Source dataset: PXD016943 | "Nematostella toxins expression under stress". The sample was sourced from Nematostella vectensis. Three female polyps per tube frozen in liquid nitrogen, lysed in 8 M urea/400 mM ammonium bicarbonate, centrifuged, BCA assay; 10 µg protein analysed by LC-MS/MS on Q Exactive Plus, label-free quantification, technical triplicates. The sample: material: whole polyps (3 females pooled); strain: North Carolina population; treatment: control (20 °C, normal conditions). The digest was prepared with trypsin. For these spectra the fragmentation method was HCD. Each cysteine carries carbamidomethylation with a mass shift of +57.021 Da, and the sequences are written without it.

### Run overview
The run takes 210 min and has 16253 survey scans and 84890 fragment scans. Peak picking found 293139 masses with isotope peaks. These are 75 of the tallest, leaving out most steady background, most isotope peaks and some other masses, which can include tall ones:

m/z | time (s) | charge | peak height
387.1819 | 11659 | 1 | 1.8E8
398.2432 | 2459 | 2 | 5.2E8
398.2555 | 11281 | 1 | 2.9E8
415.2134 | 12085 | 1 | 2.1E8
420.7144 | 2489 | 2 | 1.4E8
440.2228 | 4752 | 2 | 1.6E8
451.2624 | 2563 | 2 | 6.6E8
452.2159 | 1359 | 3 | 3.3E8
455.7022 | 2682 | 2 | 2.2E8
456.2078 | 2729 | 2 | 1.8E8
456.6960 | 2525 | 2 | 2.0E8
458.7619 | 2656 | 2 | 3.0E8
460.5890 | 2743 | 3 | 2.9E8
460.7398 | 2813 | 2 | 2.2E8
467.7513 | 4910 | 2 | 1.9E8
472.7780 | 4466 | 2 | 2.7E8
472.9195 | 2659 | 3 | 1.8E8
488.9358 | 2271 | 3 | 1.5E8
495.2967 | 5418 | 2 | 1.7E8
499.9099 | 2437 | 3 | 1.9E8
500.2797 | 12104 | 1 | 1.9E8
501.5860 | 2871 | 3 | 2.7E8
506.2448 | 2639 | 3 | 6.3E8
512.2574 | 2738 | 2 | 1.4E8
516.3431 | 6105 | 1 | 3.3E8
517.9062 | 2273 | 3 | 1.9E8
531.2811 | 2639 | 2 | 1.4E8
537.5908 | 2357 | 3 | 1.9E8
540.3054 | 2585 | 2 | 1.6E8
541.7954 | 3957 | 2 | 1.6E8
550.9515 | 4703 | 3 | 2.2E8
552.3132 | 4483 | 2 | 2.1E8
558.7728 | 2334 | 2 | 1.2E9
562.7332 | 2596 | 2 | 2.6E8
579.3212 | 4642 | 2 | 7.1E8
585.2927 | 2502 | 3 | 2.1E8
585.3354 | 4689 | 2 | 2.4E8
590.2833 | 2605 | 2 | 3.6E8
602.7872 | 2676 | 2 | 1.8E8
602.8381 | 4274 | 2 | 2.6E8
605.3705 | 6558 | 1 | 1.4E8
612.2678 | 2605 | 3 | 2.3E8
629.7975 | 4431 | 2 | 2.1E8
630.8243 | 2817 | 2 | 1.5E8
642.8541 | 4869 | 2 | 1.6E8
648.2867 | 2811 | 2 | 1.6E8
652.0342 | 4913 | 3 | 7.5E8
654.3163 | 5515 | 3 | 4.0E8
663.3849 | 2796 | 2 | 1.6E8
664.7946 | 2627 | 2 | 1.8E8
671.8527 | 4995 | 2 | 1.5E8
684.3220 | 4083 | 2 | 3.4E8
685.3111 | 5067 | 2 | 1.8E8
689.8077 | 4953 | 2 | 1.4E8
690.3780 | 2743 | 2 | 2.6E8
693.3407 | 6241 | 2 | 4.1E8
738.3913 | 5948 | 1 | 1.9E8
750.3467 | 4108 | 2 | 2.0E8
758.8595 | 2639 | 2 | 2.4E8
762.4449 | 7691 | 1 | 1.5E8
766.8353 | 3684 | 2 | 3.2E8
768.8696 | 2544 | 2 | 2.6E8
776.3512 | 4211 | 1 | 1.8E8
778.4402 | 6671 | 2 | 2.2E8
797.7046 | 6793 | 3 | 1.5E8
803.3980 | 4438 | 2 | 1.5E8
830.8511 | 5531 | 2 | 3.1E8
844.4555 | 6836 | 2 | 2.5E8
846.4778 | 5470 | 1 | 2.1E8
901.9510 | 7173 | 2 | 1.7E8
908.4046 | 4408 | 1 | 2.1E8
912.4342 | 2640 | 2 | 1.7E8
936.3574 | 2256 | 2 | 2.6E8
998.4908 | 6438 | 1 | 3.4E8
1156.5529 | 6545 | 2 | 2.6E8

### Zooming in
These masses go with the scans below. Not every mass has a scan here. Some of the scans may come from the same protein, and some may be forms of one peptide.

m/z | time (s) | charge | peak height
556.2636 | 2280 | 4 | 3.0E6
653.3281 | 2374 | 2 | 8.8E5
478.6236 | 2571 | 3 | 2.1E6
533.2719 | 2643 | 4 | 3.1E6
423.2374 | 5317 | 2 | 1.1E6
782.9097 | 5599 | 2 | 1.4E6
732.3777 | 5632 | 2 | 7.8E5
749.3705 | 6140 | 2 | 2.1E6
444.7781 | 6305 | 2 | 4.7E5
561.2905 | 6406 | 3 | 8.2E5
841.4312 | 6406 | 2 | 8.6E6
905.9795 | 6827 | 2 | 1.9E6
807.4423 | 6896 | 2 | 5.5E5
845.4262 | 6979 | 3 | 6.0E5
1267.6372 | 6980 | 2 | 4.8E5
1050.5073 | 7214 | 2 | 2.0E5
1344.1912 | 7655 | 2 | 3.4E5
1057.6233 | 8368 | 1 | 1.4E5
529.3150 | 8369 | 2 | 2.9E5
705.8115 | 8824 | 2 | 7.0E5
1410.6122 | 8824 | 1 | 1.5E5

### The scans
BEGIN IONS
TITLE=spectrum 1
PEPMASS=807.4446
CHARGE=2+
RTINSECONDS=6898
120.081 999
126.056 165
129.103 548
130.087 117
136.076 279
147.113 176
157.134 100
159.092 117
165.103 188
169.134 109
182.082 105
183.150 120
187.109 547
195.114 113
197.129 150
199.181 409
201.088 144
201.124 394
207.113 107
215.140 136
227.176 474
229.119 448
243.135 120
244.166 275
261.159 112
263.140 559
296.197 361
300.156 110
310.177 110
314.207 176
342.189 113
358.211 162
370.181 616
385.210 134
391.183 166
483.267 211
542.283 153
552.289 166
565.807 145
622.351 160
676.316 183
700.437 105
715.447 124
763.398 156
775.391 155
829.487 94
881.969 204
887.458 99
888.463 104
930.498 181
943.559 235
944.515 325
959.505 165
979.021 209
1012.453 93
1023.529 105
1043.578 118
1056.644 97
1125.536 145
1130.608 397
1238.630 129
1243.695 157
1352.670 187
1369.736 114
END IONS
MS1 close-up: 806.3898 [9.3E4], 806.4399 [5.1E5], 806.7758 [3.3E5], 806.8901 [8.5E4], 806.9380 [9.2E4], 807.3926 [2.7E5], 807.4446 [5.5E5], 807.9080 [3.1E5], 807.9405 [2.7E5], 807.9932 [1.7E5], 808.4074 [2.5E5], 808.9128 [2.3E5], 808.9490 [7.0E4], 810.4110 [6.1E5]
Assignments:
391.183  y3 +KDE
676.316  y6 +GEV
775.391  y7 +V
888.463  y8 +I
959.505  y9 +A
229.119  b2 +VE
542.283  b5 +IEA
201.124  a2
314.207  a3
Peptide candidates: {"VEIEAIAIVGEVKDE": "very likely, 90%"}
Protein: 2-iminobutanoate/2-iminopropanoate deaminase (NEMVEDRAFT_v1g242360, A7S2C7)

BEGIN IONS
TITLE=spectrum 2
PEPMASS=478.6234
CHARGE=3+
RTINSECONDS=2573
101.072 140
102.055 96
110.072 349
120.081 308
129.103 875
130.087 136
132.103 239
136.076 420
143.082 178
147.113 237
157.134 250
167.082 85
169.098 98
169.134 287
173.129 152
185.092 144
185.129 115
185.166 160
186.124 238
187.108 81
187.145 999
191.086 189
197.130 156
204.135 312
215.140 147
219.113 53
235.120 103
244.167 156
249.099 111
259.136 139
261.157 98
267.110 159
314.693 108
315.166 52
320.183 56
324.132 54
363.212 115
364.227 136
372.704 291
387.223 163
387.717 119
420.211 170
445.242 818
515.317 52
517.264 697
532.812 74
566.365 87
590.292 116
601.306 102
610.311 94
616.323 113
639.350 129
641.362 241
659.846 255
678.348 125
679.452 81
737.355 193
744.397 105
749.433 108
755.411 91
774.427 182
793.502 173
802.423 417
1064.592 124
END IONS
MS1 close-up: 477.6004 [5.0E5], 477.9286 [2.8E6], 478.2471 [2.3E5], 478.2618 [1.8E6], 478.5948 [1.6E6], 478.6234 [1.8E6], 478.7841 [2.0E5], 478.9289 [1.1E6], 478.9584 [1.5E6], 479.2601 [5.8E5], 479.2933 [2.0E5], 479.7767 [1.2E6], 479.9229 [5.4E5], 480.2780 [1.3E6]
Assignments:
147.113  y1 +K
261.157  y2 +N
445.242  y4 +PS
641.362  y6 +PV
755.411  y7 +N
1064.592  y10 +PVL
532.812  y10 2+
185.129  b2 +IA
566.365  b6
679.452  b7 +L
793.502  b8 +N
129.103  y1-H2O
130.087  y1-NH3
157.134  a2
Peptide candidates: {"IAGKPVLNPVPSNK": "near certain, 99%"}
Protein: Sodium/potassium-transporting ATPase subunit beta (NEMVEDRAFT_v1g237547, A7SVE8)

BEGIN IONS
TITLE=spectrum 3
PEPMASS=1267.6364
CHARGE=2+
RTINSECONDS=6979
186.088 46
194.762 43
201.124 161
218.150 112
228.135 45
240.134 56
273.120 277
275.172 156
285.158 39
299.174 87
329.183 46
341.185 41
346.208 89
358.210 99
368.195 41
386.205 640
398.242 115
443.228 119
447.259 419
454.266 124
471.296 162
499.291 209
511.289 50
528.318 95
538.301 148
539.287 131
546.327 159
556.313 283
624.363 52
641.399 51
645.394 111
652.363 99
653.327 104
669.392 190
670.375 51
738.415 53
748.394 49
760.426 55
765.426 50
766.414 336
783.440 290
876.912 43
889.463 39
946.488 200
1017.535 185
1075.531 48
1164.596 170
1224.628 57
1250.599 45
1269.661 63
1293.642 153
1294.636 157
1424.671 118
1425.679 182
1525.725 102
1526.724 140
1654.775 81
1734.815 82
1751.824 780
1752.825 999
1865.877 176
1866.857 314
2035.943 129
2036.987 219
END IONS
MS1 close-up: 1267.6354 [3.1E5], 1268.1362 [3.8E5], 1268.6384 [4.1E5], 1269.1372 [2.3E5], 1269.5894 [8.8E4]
Assignments:
218.150  y2 +AK
346.208  y3 +Q
447.259  y4 +T
546.327  y5 +V
645.394  y6 +V
760.426  y7 +D
889.463  y8 +E
946.488  y9 +G
1017.535  y10 +A
1164.596  y11 +F
1293.642  y12 +E
1424.671  y13 +M
1525.725  y14 +T
1654.775  y15 +E
1751.824  y16 +P
1865.877  y17 +N
2035.943  y19 +GL
201.124  b2 +IS
386.205  b4 +GQ
499.291  b5 +I
556.313  b6 +G
669.392  b7 +L
783.440  b8 +N
329.183  y3-NH3
528.318  y5-H2O
1734.815  y16-NH3
240.134  b3-H2O
368.195  b4-H2O
538.301  b6-H2O
539.287  b6-NH3
652.363  b7-NH3
765.426  b8-H2O
766.414  b8-NH3
358.210  a4
471.296  a5
641.399  a7
186.088  internal GQ
228.135  internal LN
273.120  internal SGQ
285.158  internal GLN
299.174  internal GQI
398.242  internal IGLN
1294.636  y12 M+1
1425.679  y13 M+1
1526.724  y14 M+1
1752.825  y16 M+1
Peptide candidates: {"ISGQIGLNPETMEFAGEDVVTQAK": "near certain, 99%"}
Protein: 2-iminobutanoate/2-iminopropanoate deaminase (NEMVEDRAFT_v1g242360, A7S2C7)

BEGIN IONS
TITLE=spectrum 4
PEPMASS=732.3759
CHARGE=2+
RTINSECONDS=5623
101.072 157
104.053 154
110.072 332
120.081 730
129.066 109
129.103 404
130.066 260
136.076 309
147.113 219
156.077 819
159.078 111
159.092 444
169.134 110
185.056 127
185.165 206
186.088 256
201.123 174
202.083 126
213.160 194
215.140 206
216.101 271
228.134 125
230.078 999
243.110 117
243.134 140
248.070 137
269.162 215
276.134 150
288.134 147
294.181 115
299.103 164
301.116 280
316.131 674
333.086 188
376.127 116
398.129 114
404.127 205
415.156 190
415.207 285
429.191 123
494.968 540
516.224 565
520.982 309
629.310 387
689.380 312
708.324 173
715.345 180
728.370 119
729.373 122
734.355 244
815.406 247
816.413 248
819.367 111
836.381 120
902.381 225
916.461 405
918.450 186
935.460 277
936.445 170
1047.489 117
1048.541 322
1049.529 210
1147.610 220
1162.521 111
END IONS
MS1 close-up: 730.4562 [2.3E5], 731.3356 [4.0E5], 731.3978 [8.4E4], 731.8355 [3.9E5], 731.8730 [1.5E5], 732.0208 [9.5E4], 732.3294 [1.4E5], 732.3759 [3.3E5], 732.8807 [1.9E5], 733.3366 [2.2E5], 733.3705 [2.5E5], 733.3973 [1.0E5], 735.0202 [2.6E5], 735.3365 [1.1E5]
Assignments:
147.113  y1 +K
294.181  y2 +F
708.324  y6
836.381  y7 +Q
935.460  y8 +V
1048.541  y9 +I
1147.610  y10 +V
316.131  b2 +WE
129.103  y1-H2O
819.367  y7-NH3
918.450  y8-NH3
288.134  a2
301.116  internal AND
415.156  internal NAND
101.072  Q immonium
120.081  F immonium
159.092  W immonium
Peptide candidates: {"WEVIVQNANDFK at M+1": "near certain, 99%"}
Protein: Sodium/potassium-transporting ATPase subunit beta (NEMVEDRAFT_v1g237547, A7SVE8)

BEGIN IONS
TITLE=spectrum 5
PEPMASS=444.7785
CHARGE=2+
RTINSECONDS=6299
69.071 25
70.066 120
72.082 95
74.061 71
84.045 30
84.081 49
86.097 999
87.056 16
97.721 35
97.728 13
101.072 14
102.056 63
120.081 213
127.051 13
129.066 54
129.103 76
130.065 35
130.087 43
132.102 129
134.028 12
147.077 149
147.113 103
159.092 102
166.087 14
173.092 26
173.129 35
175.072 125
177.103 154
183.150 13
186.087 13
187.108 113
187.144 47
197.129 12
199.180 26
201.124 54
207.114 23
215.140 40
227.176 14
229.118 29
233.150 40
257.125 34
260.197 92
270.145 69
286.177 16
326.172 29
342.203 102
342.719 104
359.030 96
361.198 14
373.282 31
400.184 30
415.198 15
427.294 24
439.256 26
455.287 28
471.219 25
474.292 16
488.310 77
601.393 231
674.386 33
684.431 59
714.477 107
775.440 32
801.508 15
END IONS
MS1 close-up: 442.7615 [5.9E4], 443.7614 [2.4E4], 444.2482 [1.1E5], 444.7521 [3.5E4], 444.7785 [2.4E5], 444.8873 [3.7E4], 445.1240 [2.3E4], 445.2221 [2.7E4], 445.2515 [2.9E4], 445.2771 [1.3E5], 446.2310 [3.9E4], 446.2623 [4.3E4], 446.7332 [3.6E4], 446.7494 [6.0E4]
Assignments:
147.113  y1 +K
260.197  y2 +I
373.282  y3 +L
601.393  y5 +VE
714.477  y6 +I
801.508  y7 +S
175.072  b2 +SS
129.103  y1-H2O
130.087  y1-NH3
270.145  b3-H2O
147.077  a2
173.129  internal SI-CO
199.180  internal LI-CO
201.124  internal SI
227.176  internal LI
229.118  internal VE
342.203  internal IVE
455.287  internal IVEL
72.082  V immonium
84.045  E-H2O immonium
84.081  K-NH3 immonium
86.097  L/I immonium
102.056  E immonium
Peptide candidates: {"SSIVELIK": "near certain, 99%"}
Protein: Importin N-terminal domain-containing protein (NEMVEDRAFT_v1g248390, A7T0R7)

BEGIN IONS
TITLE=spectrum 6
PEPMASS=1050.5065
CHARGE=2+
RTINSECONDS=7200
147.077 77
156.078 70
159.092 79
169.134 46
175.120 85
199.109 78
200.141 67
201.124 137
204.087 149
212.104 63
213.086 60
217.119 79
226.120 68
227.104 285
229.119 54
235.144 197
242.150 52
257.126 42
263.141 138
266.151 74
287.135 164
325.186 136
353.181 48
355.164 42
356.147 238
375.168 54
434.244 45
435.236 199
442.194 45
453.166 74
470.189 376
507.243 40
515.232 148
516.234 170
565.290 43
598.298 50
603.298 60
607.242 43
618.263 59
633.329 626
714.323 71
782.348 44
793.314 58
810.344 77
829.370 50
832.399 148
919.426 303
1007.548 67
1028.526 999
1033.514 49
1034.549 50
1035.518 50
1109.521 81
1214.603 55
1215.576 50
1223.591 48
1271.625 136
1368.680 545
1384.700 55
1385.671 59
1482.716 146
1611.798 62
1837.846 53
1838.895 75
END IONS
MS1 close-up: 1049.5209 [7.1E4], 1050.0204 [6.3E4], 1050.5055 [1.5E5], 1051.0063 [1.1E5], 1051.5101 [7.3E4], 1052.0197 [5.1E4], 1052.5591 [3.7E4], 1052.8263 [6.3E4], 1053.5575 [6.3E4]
Assignments:
175.120  y1 +R
435.236  y3 +PY
598.298  y4 +Y
832.399  y6 +SF
1028.526  y8 +PV
1214.603  y9 +W
1271.625  y10 +G
1368.680  y11 +P
1482.716  y12 +N
1837.846  y15 +PEE
919.426  y15 2+
263.141  b2 +VY
829.370  b7
714.323  b6-H2O
235.144  a2
199.109  internal PE-CO
212.104  internal NP
227.104  internal PE
356.147  internal PEE
470.189  internal PEEN
159.092  W immonium
Peptide candidates: {"VYPEENPGWPVSFYPYR": "near certain, 99%"}
Protein: Sodium/potassium-transporting ATPase subunit beta (NEMVEDRAFT_v1g237547, A7SVE8)

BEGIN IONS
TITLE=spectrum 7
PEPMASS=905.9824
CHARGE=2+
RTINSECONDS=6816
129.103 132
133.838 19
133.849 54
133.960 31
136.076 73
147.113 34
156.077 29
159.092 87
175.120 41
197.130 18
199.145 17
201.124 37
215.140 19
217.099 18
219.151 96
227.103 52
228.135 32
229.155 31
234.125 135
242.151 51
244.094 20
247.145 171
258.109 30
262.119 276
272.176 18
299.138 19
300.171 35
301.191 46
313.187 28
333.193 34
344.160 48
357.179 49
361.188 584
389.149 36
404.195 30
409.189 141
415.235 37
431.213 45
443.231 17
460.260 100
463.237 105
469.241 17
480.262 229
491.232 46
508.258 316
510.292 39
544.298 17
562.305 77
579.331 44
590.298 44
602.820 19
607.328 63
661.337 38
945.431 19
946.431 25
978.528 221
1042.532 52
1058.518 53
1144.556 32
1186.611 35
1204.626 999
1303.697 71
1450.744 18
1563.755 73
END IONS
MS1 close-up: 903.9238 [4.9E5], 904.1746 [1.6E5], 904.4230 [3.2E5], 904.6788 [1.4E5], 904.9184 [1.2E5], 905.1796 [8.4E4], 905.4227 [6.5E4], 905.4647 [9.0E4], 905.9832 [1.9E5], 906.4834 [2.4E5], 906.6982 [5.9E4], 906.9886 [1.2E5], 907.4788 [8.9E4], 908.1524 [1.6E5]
Assignments:
147.113  y1 +K
510.292  y4 +SYI
978.528  y9
1204.626  y11 +PE
602.820  y11 2+
1303.697  y12 +V
247.145  b2 +VF
361.188  b3 +N
508.258  b4 +F
607.328  b5 +V
129.103  y1-H2O
1186.611  y11-H2O
344.160  b3-NH3
491.232  b4-NH3
590.298  b5-NH3
219.151  a2
333.193  a3
480.262  a4
579.331  a5
197.130  internal VP
201.124  internal LS
227.103  internal PE
234.125  internal FN-CO
262.119  internal FN
299.138  internal PNS
409.189  internal FNF
469.241  internal PNSGL
136.076  Y immonium
Peptide candidates: {"VFNFVPEPNSGLSYIK": "very likely, 90%"}
Protein: Sodium/potassium-transporting ATPase subunit beta (NEMVEDRAFT_v1g237547, A7SVE8)

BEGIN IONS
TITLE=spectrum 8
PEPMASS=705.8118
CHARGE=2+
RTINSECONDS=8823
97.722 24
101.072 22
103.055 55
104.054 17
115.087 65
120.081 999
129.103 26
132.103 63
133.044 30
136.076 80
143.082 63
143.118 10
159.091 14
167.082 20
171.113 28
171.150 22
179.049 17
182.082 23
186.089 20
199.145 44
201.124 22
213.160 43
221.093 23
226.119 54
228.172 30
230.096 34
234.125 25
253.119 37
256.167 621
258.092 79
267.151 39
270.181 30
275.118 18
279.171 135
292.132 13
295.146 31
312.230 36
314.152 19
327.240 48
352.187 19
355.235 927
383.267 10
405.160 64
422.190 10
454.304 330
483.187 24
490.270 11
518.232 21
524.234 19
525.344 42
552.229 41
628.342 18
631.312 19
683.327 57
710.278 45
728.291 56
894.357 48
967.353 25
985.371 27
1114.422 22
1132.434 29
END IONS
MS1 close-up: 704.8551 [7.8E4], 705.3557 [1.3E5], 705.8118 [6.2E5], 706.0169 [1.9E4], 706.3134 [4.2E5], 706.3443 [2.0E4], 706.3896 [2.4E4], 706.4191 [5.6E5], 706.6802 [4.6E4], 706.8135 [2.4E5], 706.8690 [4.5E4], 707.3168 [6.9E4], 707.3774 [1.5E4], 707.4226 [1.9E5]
Assignments:
132.103  y1 +L
279.171  y2 +F
683.327  y5 +PCF
221.093  b2 +YG
483.187  b4 +FD
728.291  b7 +TGS
985.371  b9 +PC
1132.434  b10 +F
710.278  b7-H2O
967.353  b9-H2O
1114.422  b10-H2O
405.160  internal PCF
552.229  internal PCFF
120.081  F immonium
133.044  C(cam) immonium
136.076  Y immonium
Peptide candidates: {"YGFDTGSPCFFL": "very likely, 85%"}
Protein: Sodium/potassium-transporting ATPase subunit beta (NEMVEDRAFT_v1g237547, A7SVE8)

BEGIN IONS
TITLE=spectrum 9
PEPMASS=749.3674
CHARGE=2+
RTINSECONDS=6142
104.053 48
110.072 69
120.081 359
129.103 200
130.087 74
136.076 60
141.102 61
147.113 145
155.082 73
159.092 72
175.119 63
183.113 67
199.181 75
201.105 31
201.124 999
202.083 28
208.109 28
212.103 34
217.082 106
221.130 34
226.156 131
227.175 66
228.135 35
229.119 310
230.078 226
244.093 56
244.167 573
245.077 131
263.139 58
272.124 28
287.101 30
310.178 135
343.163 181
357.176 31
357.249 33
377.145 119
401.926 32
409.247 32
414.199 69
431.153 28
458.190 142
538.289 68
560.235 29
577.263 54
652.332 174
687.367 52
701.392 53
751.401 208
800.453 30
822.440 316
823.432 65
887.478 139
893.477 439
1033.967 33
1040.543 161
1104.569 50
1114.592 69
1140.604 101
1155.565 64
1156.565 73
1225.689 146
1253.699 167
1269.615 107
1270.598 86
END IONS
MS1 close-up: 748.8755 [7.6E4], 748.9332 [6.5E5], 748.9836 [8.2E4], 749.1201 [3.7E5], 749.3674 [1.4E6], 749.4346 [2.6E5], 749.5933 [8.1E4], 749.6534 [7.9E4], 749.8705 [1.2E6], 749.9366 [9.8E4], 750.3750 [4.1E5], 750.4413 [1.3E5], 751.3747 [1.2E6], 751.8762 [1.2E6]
Assignments:
147.113  y1 +K
310.178  y2 +Y
409.247  y3 +V
538.289  y4 +E
652.332  y5 +N
751.401  y6 +V
822.440  y7 +A
893.477  y8 +A
1040.543  y9 +F
1155.565  y10 +D
1269.615  y11 +N
229.119  b2 +DI
343.163  b3 +N
458.190  b4 +D
129.103  y1-H2O
130.087  y1-NH3
201.124  a2
202.083  internal ND-CO
228.135  internal IN
230.078  internal ND
244.093  internal NE
263.139  internal VY
377.145  internal NDF
414.199  internal AVNE
120.081  F immonium
136.076  Y immonium
1156.565  y10 M+1
Peptide candidates: {"DINDFAAVNEVYK": "near certain, 99%"}
Protein: 2-iminobutanoate/2-iminopropanoate deaminase (NEMVEDRAFT_v1g242360, A7S2C7)

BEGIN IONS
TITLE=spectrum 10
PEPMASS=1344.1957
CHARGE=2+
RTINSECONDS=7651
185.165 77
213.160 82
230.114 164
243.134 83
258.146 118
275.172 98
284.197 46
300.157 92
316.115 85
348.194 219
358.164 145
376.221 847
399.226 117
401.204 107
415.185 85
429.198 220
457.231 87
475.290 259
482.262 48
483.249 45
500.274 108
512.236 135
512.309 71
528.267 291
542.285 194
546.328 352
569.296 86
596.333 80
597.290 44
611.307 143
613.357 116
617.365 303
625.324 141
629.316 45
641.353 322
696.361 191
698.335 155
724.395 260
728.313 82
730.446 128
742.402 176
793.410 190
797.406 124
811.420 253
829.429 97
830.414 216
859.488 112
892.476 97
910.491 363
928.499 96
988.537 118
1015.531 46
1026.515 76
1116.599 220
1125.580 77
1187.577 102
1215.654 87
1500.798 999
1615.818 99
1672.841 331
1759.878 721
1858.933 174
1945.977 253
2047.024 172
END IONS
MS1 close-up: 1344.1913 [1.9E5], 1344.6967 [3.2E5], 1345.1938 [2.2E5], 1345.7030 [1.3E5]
Assignments:
275.172  y2 +QK
376.221  y3 +T
475.290  y4 +V
546.328  y5 +A
617.365  y6 +A
730.446  y7 +L
859.488  y8 +E
988.537  y9 +E
1116.599  y10 +Q
1215.654  y11 +V
1500.798  y14 +PST
1615.818  y15 +D
1672.841  y16 +G
1759.878  y17 +S
1858.933  y18 +V
1945.977  y19 +S
2047.024  y20 +T
213.160  b2 +VL
457.231  b4 +ED
528.267  b5 +A
641.353  b6 +L
742.402  b7 +T
829.429  b8 +S
928.499  b9 +V
1015.531  b10 +S
1187.577  b12 +GD
258.146  y2-NH3
724.395  b7-H2O
811.420  b8-H2O
910.491  b9-H2O
185.165  a2
500.274  a5
613.357  a6
230.114  internal TQ
243.134  internal LE
300.157  internal DAL
316.115  internal EDA
358.164  internal LED
401.204  internal DALT
429.198  internal LEDA
Peptide candidates: {"VLEDALTSVSGDPSTVQEELAAVTQK": "near certain, 99%"}
Protein: Uncharacterized protein (NEMVEDRAFT_v1g221291, A7T2A8)

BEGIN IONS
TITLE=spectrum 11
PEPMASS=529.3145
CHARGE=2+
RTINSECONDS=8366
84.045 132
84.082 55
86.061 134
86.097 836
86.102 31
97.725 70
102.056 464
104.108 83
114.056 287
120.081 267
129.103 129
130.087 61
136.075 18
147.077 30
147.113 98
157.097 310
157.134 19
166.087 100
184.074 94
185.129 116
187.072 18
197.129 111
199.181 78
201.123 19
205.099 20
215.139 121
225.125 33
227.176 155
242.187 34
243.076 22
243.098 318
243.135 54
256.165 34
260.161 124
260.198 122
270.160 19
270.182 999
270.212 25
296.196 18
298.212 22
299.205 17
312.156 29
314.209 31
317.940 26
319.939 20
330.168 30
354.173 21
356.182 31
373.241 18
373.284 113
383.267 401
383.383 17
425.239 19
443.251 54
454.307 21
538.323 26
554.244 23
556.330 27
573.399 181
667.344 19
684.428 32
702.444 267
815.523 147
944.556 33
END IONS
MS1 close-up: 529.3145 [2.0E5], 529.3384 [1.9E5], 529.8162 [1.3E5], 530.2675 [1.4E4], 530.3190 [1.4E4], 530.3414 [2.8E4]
Assignments:
147.113  y1 +K
260.198  y2 +L
373.284  y3 +L
573.399  y5 +SI
702.444  y6 +E
815.523  y7 +L
114.056  b1 +[Acetyl]-A
243.098  b2 +E
356.182  b3 +L
129.103  y1-H2O
130.087  y1-NH3
242.187  y2-H2O
684.428  y6-H2O
554.244  b5-H2O
86.061  a1
296.196  internal SIL-H2O
312.156  internal LES-H2O
314.209  internal SIL
330.168  internal LES
443.251  internal LESI
84.045  E-H2O immonium
84.082  K-NH3 immonium
86.097  L/I immonium
102.056  E immonium
Peptide candidates: {"[Acetyl]-AELESILLK": "near certain, 99%"}
Protein: Importin N-terminal domain-containing protein (NEMVEDRAFT_v1g248390, A7T0R7)

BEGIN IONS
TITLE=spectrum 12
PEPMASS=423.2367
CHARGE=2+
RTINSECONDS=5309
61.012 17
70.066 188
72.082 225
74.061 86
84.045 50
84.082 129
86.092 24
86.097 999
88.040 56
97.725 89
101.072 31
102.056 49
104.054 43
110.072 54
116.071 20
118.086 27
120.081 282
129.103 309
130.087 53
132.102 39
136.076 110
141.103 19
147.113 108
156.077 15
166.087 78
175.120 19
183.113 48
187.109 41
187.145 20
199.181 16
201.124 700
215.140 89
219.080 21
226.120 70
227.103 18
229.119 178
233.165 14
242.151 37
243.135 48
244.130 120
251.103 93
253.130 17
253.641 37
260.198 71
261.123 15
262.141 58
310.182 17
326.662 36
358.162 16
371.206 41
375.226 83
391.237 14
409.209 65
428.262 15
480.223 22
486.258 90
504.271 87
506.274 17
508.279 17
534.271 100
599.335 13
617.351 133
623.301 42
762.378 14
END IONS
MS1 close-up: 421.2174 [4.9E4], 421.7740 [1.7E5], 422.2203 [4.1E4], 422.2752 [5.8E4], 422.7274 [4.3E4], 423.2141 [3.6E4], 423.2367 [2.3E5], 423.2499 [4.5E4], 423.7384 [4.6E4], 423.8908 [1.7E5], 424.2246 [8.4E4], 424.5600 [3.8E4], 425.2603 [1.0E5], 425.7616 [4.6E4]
Assignments:
147.113  y1 +K
260.198  y2 +I
375.226  y3 +D
504.271  y4 +E
617.351  y5 +I
229.119  b2 +EV
129.103  y1-H2O
130.087  y1-NH3
486.258  y4-H2O
102.056  a1
201.124  a2
215.140  internal IE-CO
243.135  internal IE
358.162  internal IED
72.082  V immonium
84.045  E-H2O immonium
84.082  K-NH3 immonium
86.097  L/I immonium
88.040  D immonium
Peptide candidates: {"EVIEDIK": "near certain, 99%"}
Protein: HMG box domain-containing protein (NEMVEDRAFT_v1g247202, A7SSV1)

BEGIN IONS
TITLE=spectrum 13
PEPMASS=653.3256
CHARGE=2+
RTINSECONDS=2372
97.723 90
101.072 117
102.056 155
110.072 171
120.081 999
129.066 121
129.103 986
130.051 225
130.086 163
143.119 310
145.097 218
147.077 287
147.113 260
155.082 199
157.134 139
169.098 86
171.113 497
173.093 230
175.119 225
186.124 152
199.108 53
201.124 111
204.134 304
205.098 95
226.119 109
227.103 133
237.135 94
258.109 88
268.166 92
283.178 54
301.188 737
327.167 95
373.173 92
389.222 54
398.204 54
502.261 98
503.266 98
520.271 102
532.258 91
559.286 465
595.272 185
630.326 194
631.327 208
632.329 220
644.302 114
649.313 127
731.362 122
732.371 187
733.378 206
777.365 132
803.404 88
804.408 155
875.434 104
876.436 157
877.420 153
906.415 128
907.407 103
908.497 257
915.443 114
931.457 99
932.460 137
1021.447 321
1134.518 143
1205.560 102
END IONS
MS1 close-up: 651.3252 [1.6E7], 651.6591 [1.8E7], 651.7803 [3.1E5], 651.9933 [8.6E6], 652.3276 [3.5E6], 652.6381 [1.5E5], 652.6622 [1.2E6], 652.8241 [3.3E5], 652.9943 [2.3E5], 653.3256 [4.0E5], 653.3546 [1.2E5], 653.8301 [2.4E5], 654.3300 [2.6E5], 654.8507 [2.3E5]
Assignments:
147.113  y1 +K
204.134  y2 +G
520.271  y5 +NTT
649.313  y6 +E
777.365  y7 +Q
906.415  y8 +E
1021.447  y9 +D
1134.518  y10 +L
1205.560  y11 +A
171.113  b2 +VA
129.103  y1-H2O
130.086  y1-NH3
186.124  y2-H2O
502.261  y5-H2O
143.119  a2
644.302  precursor-NH3 2+
101.072  Q immonium
102.056  E immonium
503.266  y5-H2O M+1
Peptide candidates: {"VALDEQENTTGK at M+1": "near certain, 99%"}
Protein: HMG box domain-containing protein (NEMVEDRAFT_v1g247202, A7SSV1)

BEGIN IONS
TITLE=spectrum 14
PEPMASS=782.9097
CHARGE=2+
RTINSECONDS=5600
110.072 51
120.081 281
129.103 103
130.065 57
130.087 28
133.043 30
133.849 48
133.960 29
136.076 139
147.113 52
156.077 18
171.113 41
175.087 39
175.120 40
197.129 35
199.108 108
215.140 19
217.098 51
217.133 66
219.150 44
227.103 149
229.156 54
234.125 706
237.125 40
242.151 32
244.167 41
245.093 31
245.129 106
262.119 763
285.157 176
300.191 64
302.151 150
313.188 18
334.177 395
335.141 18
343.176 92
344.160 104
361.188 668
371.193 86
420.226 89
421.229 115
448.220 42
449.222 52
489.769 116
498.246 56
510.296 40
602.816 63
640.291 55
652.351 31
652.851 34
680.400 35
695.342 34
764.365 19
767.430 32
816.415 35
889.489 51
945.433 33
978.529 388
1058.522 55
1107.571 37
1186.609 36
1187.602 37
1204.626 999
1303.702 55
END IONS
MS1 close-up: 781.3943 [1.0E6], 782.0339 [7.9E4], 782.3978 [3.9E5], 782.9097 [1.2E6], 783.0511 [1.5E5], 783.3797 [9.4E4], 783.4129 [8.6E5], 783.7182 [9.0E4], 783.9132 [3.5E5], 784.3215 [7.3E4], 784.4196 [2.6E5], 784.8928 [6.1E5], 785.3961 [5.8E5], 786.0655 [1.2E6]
Relative to scan 7, the neutral mass is about 246.15 Da lighter. Shared peaks include that scan's y1, y4, y9, y11, y11 2+ and y12. Shifted by that mass: that scan's b4 to 262.119 (b2 here), b5 to 361.188 (b3 here).
Assignments:
147.113  y1 +K
510.296  y4 +SYI
680.400  y6 +GL
767.430  y7 +S
978.529  y9 +PN
489.769  y9 2+
1107.571  y10 +E
1204.626  y11 +P
602.816  y11 2+
1303.702  y12 +V
652.351  y12 2+
262.119  b2 +NF
361.188  b3 +V
129.103  y1-H2O
130.087  y1-NH3
1186.609  y11-H2O
1187.602  y11-NH3
245.093  b2-NH3
343.176  b3-H2O
344.160  b3-NH3
234.125  a2
171.113  internal GL
197.129  internal VP
199.108  internal PE-CO
227.103  internal PE
120.081  F immonium
136.076  Y immonium
652.851  y12 2+ M+1
Peptide candidates: {"NFVPEPNSGLSYIK": "near certain, 99%"}
Protein: Sodium/potassium-transporting ATPase subunit beta (NEMVEDRAFT_v1g237547, A7SVE8)

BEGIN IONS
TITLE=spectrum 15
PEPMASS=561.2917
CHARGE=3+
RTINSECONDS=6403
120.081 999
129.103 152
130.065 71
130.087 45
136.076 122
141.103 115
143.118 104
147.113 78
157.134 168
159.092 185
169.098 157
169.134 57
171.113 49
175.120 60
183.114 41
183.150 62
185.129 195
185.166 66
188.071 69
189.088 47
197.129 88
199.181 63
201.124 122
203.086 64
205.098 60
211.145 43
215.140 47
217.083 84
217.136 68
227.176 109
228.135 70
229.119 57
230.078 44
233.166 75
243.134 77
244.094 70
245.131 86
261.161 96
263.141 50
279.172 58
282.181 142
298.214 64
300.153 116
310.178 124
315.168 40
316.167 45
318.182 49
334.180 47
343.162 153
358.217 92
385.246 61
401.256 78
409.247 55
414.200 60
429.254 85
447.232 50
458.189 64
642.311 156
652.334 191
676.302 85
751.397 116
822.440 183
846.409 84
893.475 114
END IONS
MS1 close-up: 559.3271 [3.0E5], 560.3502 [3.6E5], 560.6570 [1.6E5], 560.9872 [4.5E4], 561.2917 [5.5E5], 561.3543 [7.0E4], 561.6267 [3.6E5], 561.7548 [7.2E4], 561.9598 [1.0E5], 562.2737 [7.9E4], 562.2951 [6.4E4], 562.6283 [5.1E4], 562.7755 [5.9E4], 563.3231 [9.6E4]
Relative to scan 9, the neutral mass is about 184.13 Da heavier. Shared peaks include that scan's y1, y2, y3, y5, y6, y7 and y8. Moved by the same mass: scan 9's b4 to 642.311 (b6 here).
Assignments:
147.113  y1 +K
310.178  y2 +Y
409.247  y3 +V
652.334  y5 +NE
751.397  y6 +V
822.440  y7 +A
893.475  y8 +A
185.129  b2 +LA
300.153  b3 +D
642.311  b6 +IND
129.103  y1-H2O
130.087  y1-NH3
157.134  a2
143.118  internal AV-CO
171.113  internal AV
201.124  internal DI-CO
228.135  internal IN
229.119  internal DI
230.078  internal ND
244.094  internal NE
263.141  internal VY
343.162  internal DIN
414.200  internal ADIN
458.189  internal DIND
120.081  F immonium
136.076  Y immonium
Peptide candidates: {"LADINDFAAVNEVYK": "near certain, 99%"}
Protein: 2-iminobutanoate/2-iminopropanoate deaminase (NEMVEDRAFT_v1g242360, A7S2C7)

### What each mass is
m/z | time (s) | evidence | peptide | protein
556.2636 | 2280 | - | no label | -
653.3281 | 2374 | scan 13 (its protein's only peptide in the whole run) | VALDEQENTTGK at M+1 | HMG box domain-containing protein (A7SSV1) (rests on one peptide)
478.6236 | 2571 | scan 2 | IAGKPVLNPVPSNK | Sodium/potassium-transporting ATPase subunit beta (A7SVE8)
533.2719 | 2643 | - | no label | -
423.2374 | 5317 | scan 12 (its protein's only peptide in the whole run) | EVIEDIK | HMG box domain-containing protein (A7SSV1) (rests on one peptide)
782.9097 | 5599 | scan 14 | NFVPEPNSGLSYIK | Sodium/potassium-transporting ATPase subunit beta (A7SVE8)
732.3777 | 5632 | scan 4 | WEVIVQNANDFK at M+1 | Sodium/potassium-transporting ATPase subunit beta (A7SVE8)
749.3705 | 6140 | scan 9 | DINDFAAVNEVYK | 2-iminobutanoate/2-iminopropanoate deaminase (A7S2C7)
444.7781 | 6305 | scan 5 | SSIVELIK | Importin N-terminal domain-containing protein (A7T0R7)
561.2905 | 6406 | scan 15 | LADINDFAAVNEVYK | 2-iminobutanoate/2-iminopropanoate deaminase (A7S2C7)
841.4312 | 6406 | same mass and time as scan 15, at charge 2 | LADINDFAAVNEVYK | 2-iminobutanoate/2-iminopropanoate deaminase (A7S2C7)
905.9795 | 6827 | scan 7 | VFNFVPEPNSGLSYIK | Sodium/potassium-transporting ATPase subunit beta (A7SVE8)
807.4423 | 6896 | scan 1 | VEIEAIAIVGEVKDE | 2-iminobutanoate/2-iminopropanoate deaminase (A7S2C7)
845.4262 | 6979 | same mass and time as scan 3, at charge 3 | ISGQIGLNPETMEFAGEDVVTQAK | 2-iminobutanoate/2-iminopropanoate deaminase (A7S2C7)
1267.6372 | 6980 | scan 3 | ISGQIGLNPETMEFAGEDVVTQAK | 2-iminobutanoate/2-iminopropanoate deaminase (A7S2C7)
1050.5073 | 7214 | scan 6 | VYPEENPGWPVSFYPYR | Sodium/potassium-transporting ATPase subunit beta (A7SVE8)
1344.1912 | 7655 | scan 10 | VLEDALTSVSGDPSTVQEELAAVTQK | Uncharacterized protein (A7T2A8)
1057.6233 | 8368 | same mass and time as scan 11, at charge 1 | [Acetyl]-AELESILLK | Importin N-terminal domain-containing protein (A7T0R7)
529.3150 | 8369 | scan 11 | [Acetyl]-AELESILLK | Importin N-terminal domain-containing protein (A7T0R7)
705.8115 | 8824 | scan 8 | YGFDTGSPCFFL | Sodium/potassium-transporting ATPase subunit beta (A7SVE8)
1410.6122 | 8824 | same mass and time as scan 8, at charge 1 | YGFDTGSPCFFL | Sodium/potassium-transporting ATPase subunit beta (A7SVE8)

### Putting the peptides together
- Scans 1, 3, 9 and 15: 4 peptides of 2-iminobutanoate/2-iminopropanoate deaminase (NEMVEDRAFT_v1g242360, A7S2C7). These scans cover residues 33-56, 83-97 and 121-135 of its 135 residues.
- Scans 2, 4, 6, 7, 8 and 14: 6 peptides of Sodium/potassium-transporting ATPase subunit beta (NEMVEDRAFT_v1g237547, A7SVE8). These scans cover residues 14-25, 86-99, 176-187, 192-207 and 223-239 of its 294 residues.
- Scans 5 and 11: 2 peptides of Importin N-terminal domain-containing protein (NEMVEDRAFT_v1g248390, A7T0R7). These scans cover residues 2-10 and 543-550 of its 1107 residues.
- Scans 12 and 13: 2 peptides of HMG box domain-containing protein (NEMVEDRAFT_v1g247202, A7SSV1). These scans cover residues 62-73 and 115-121 of its 315 residues.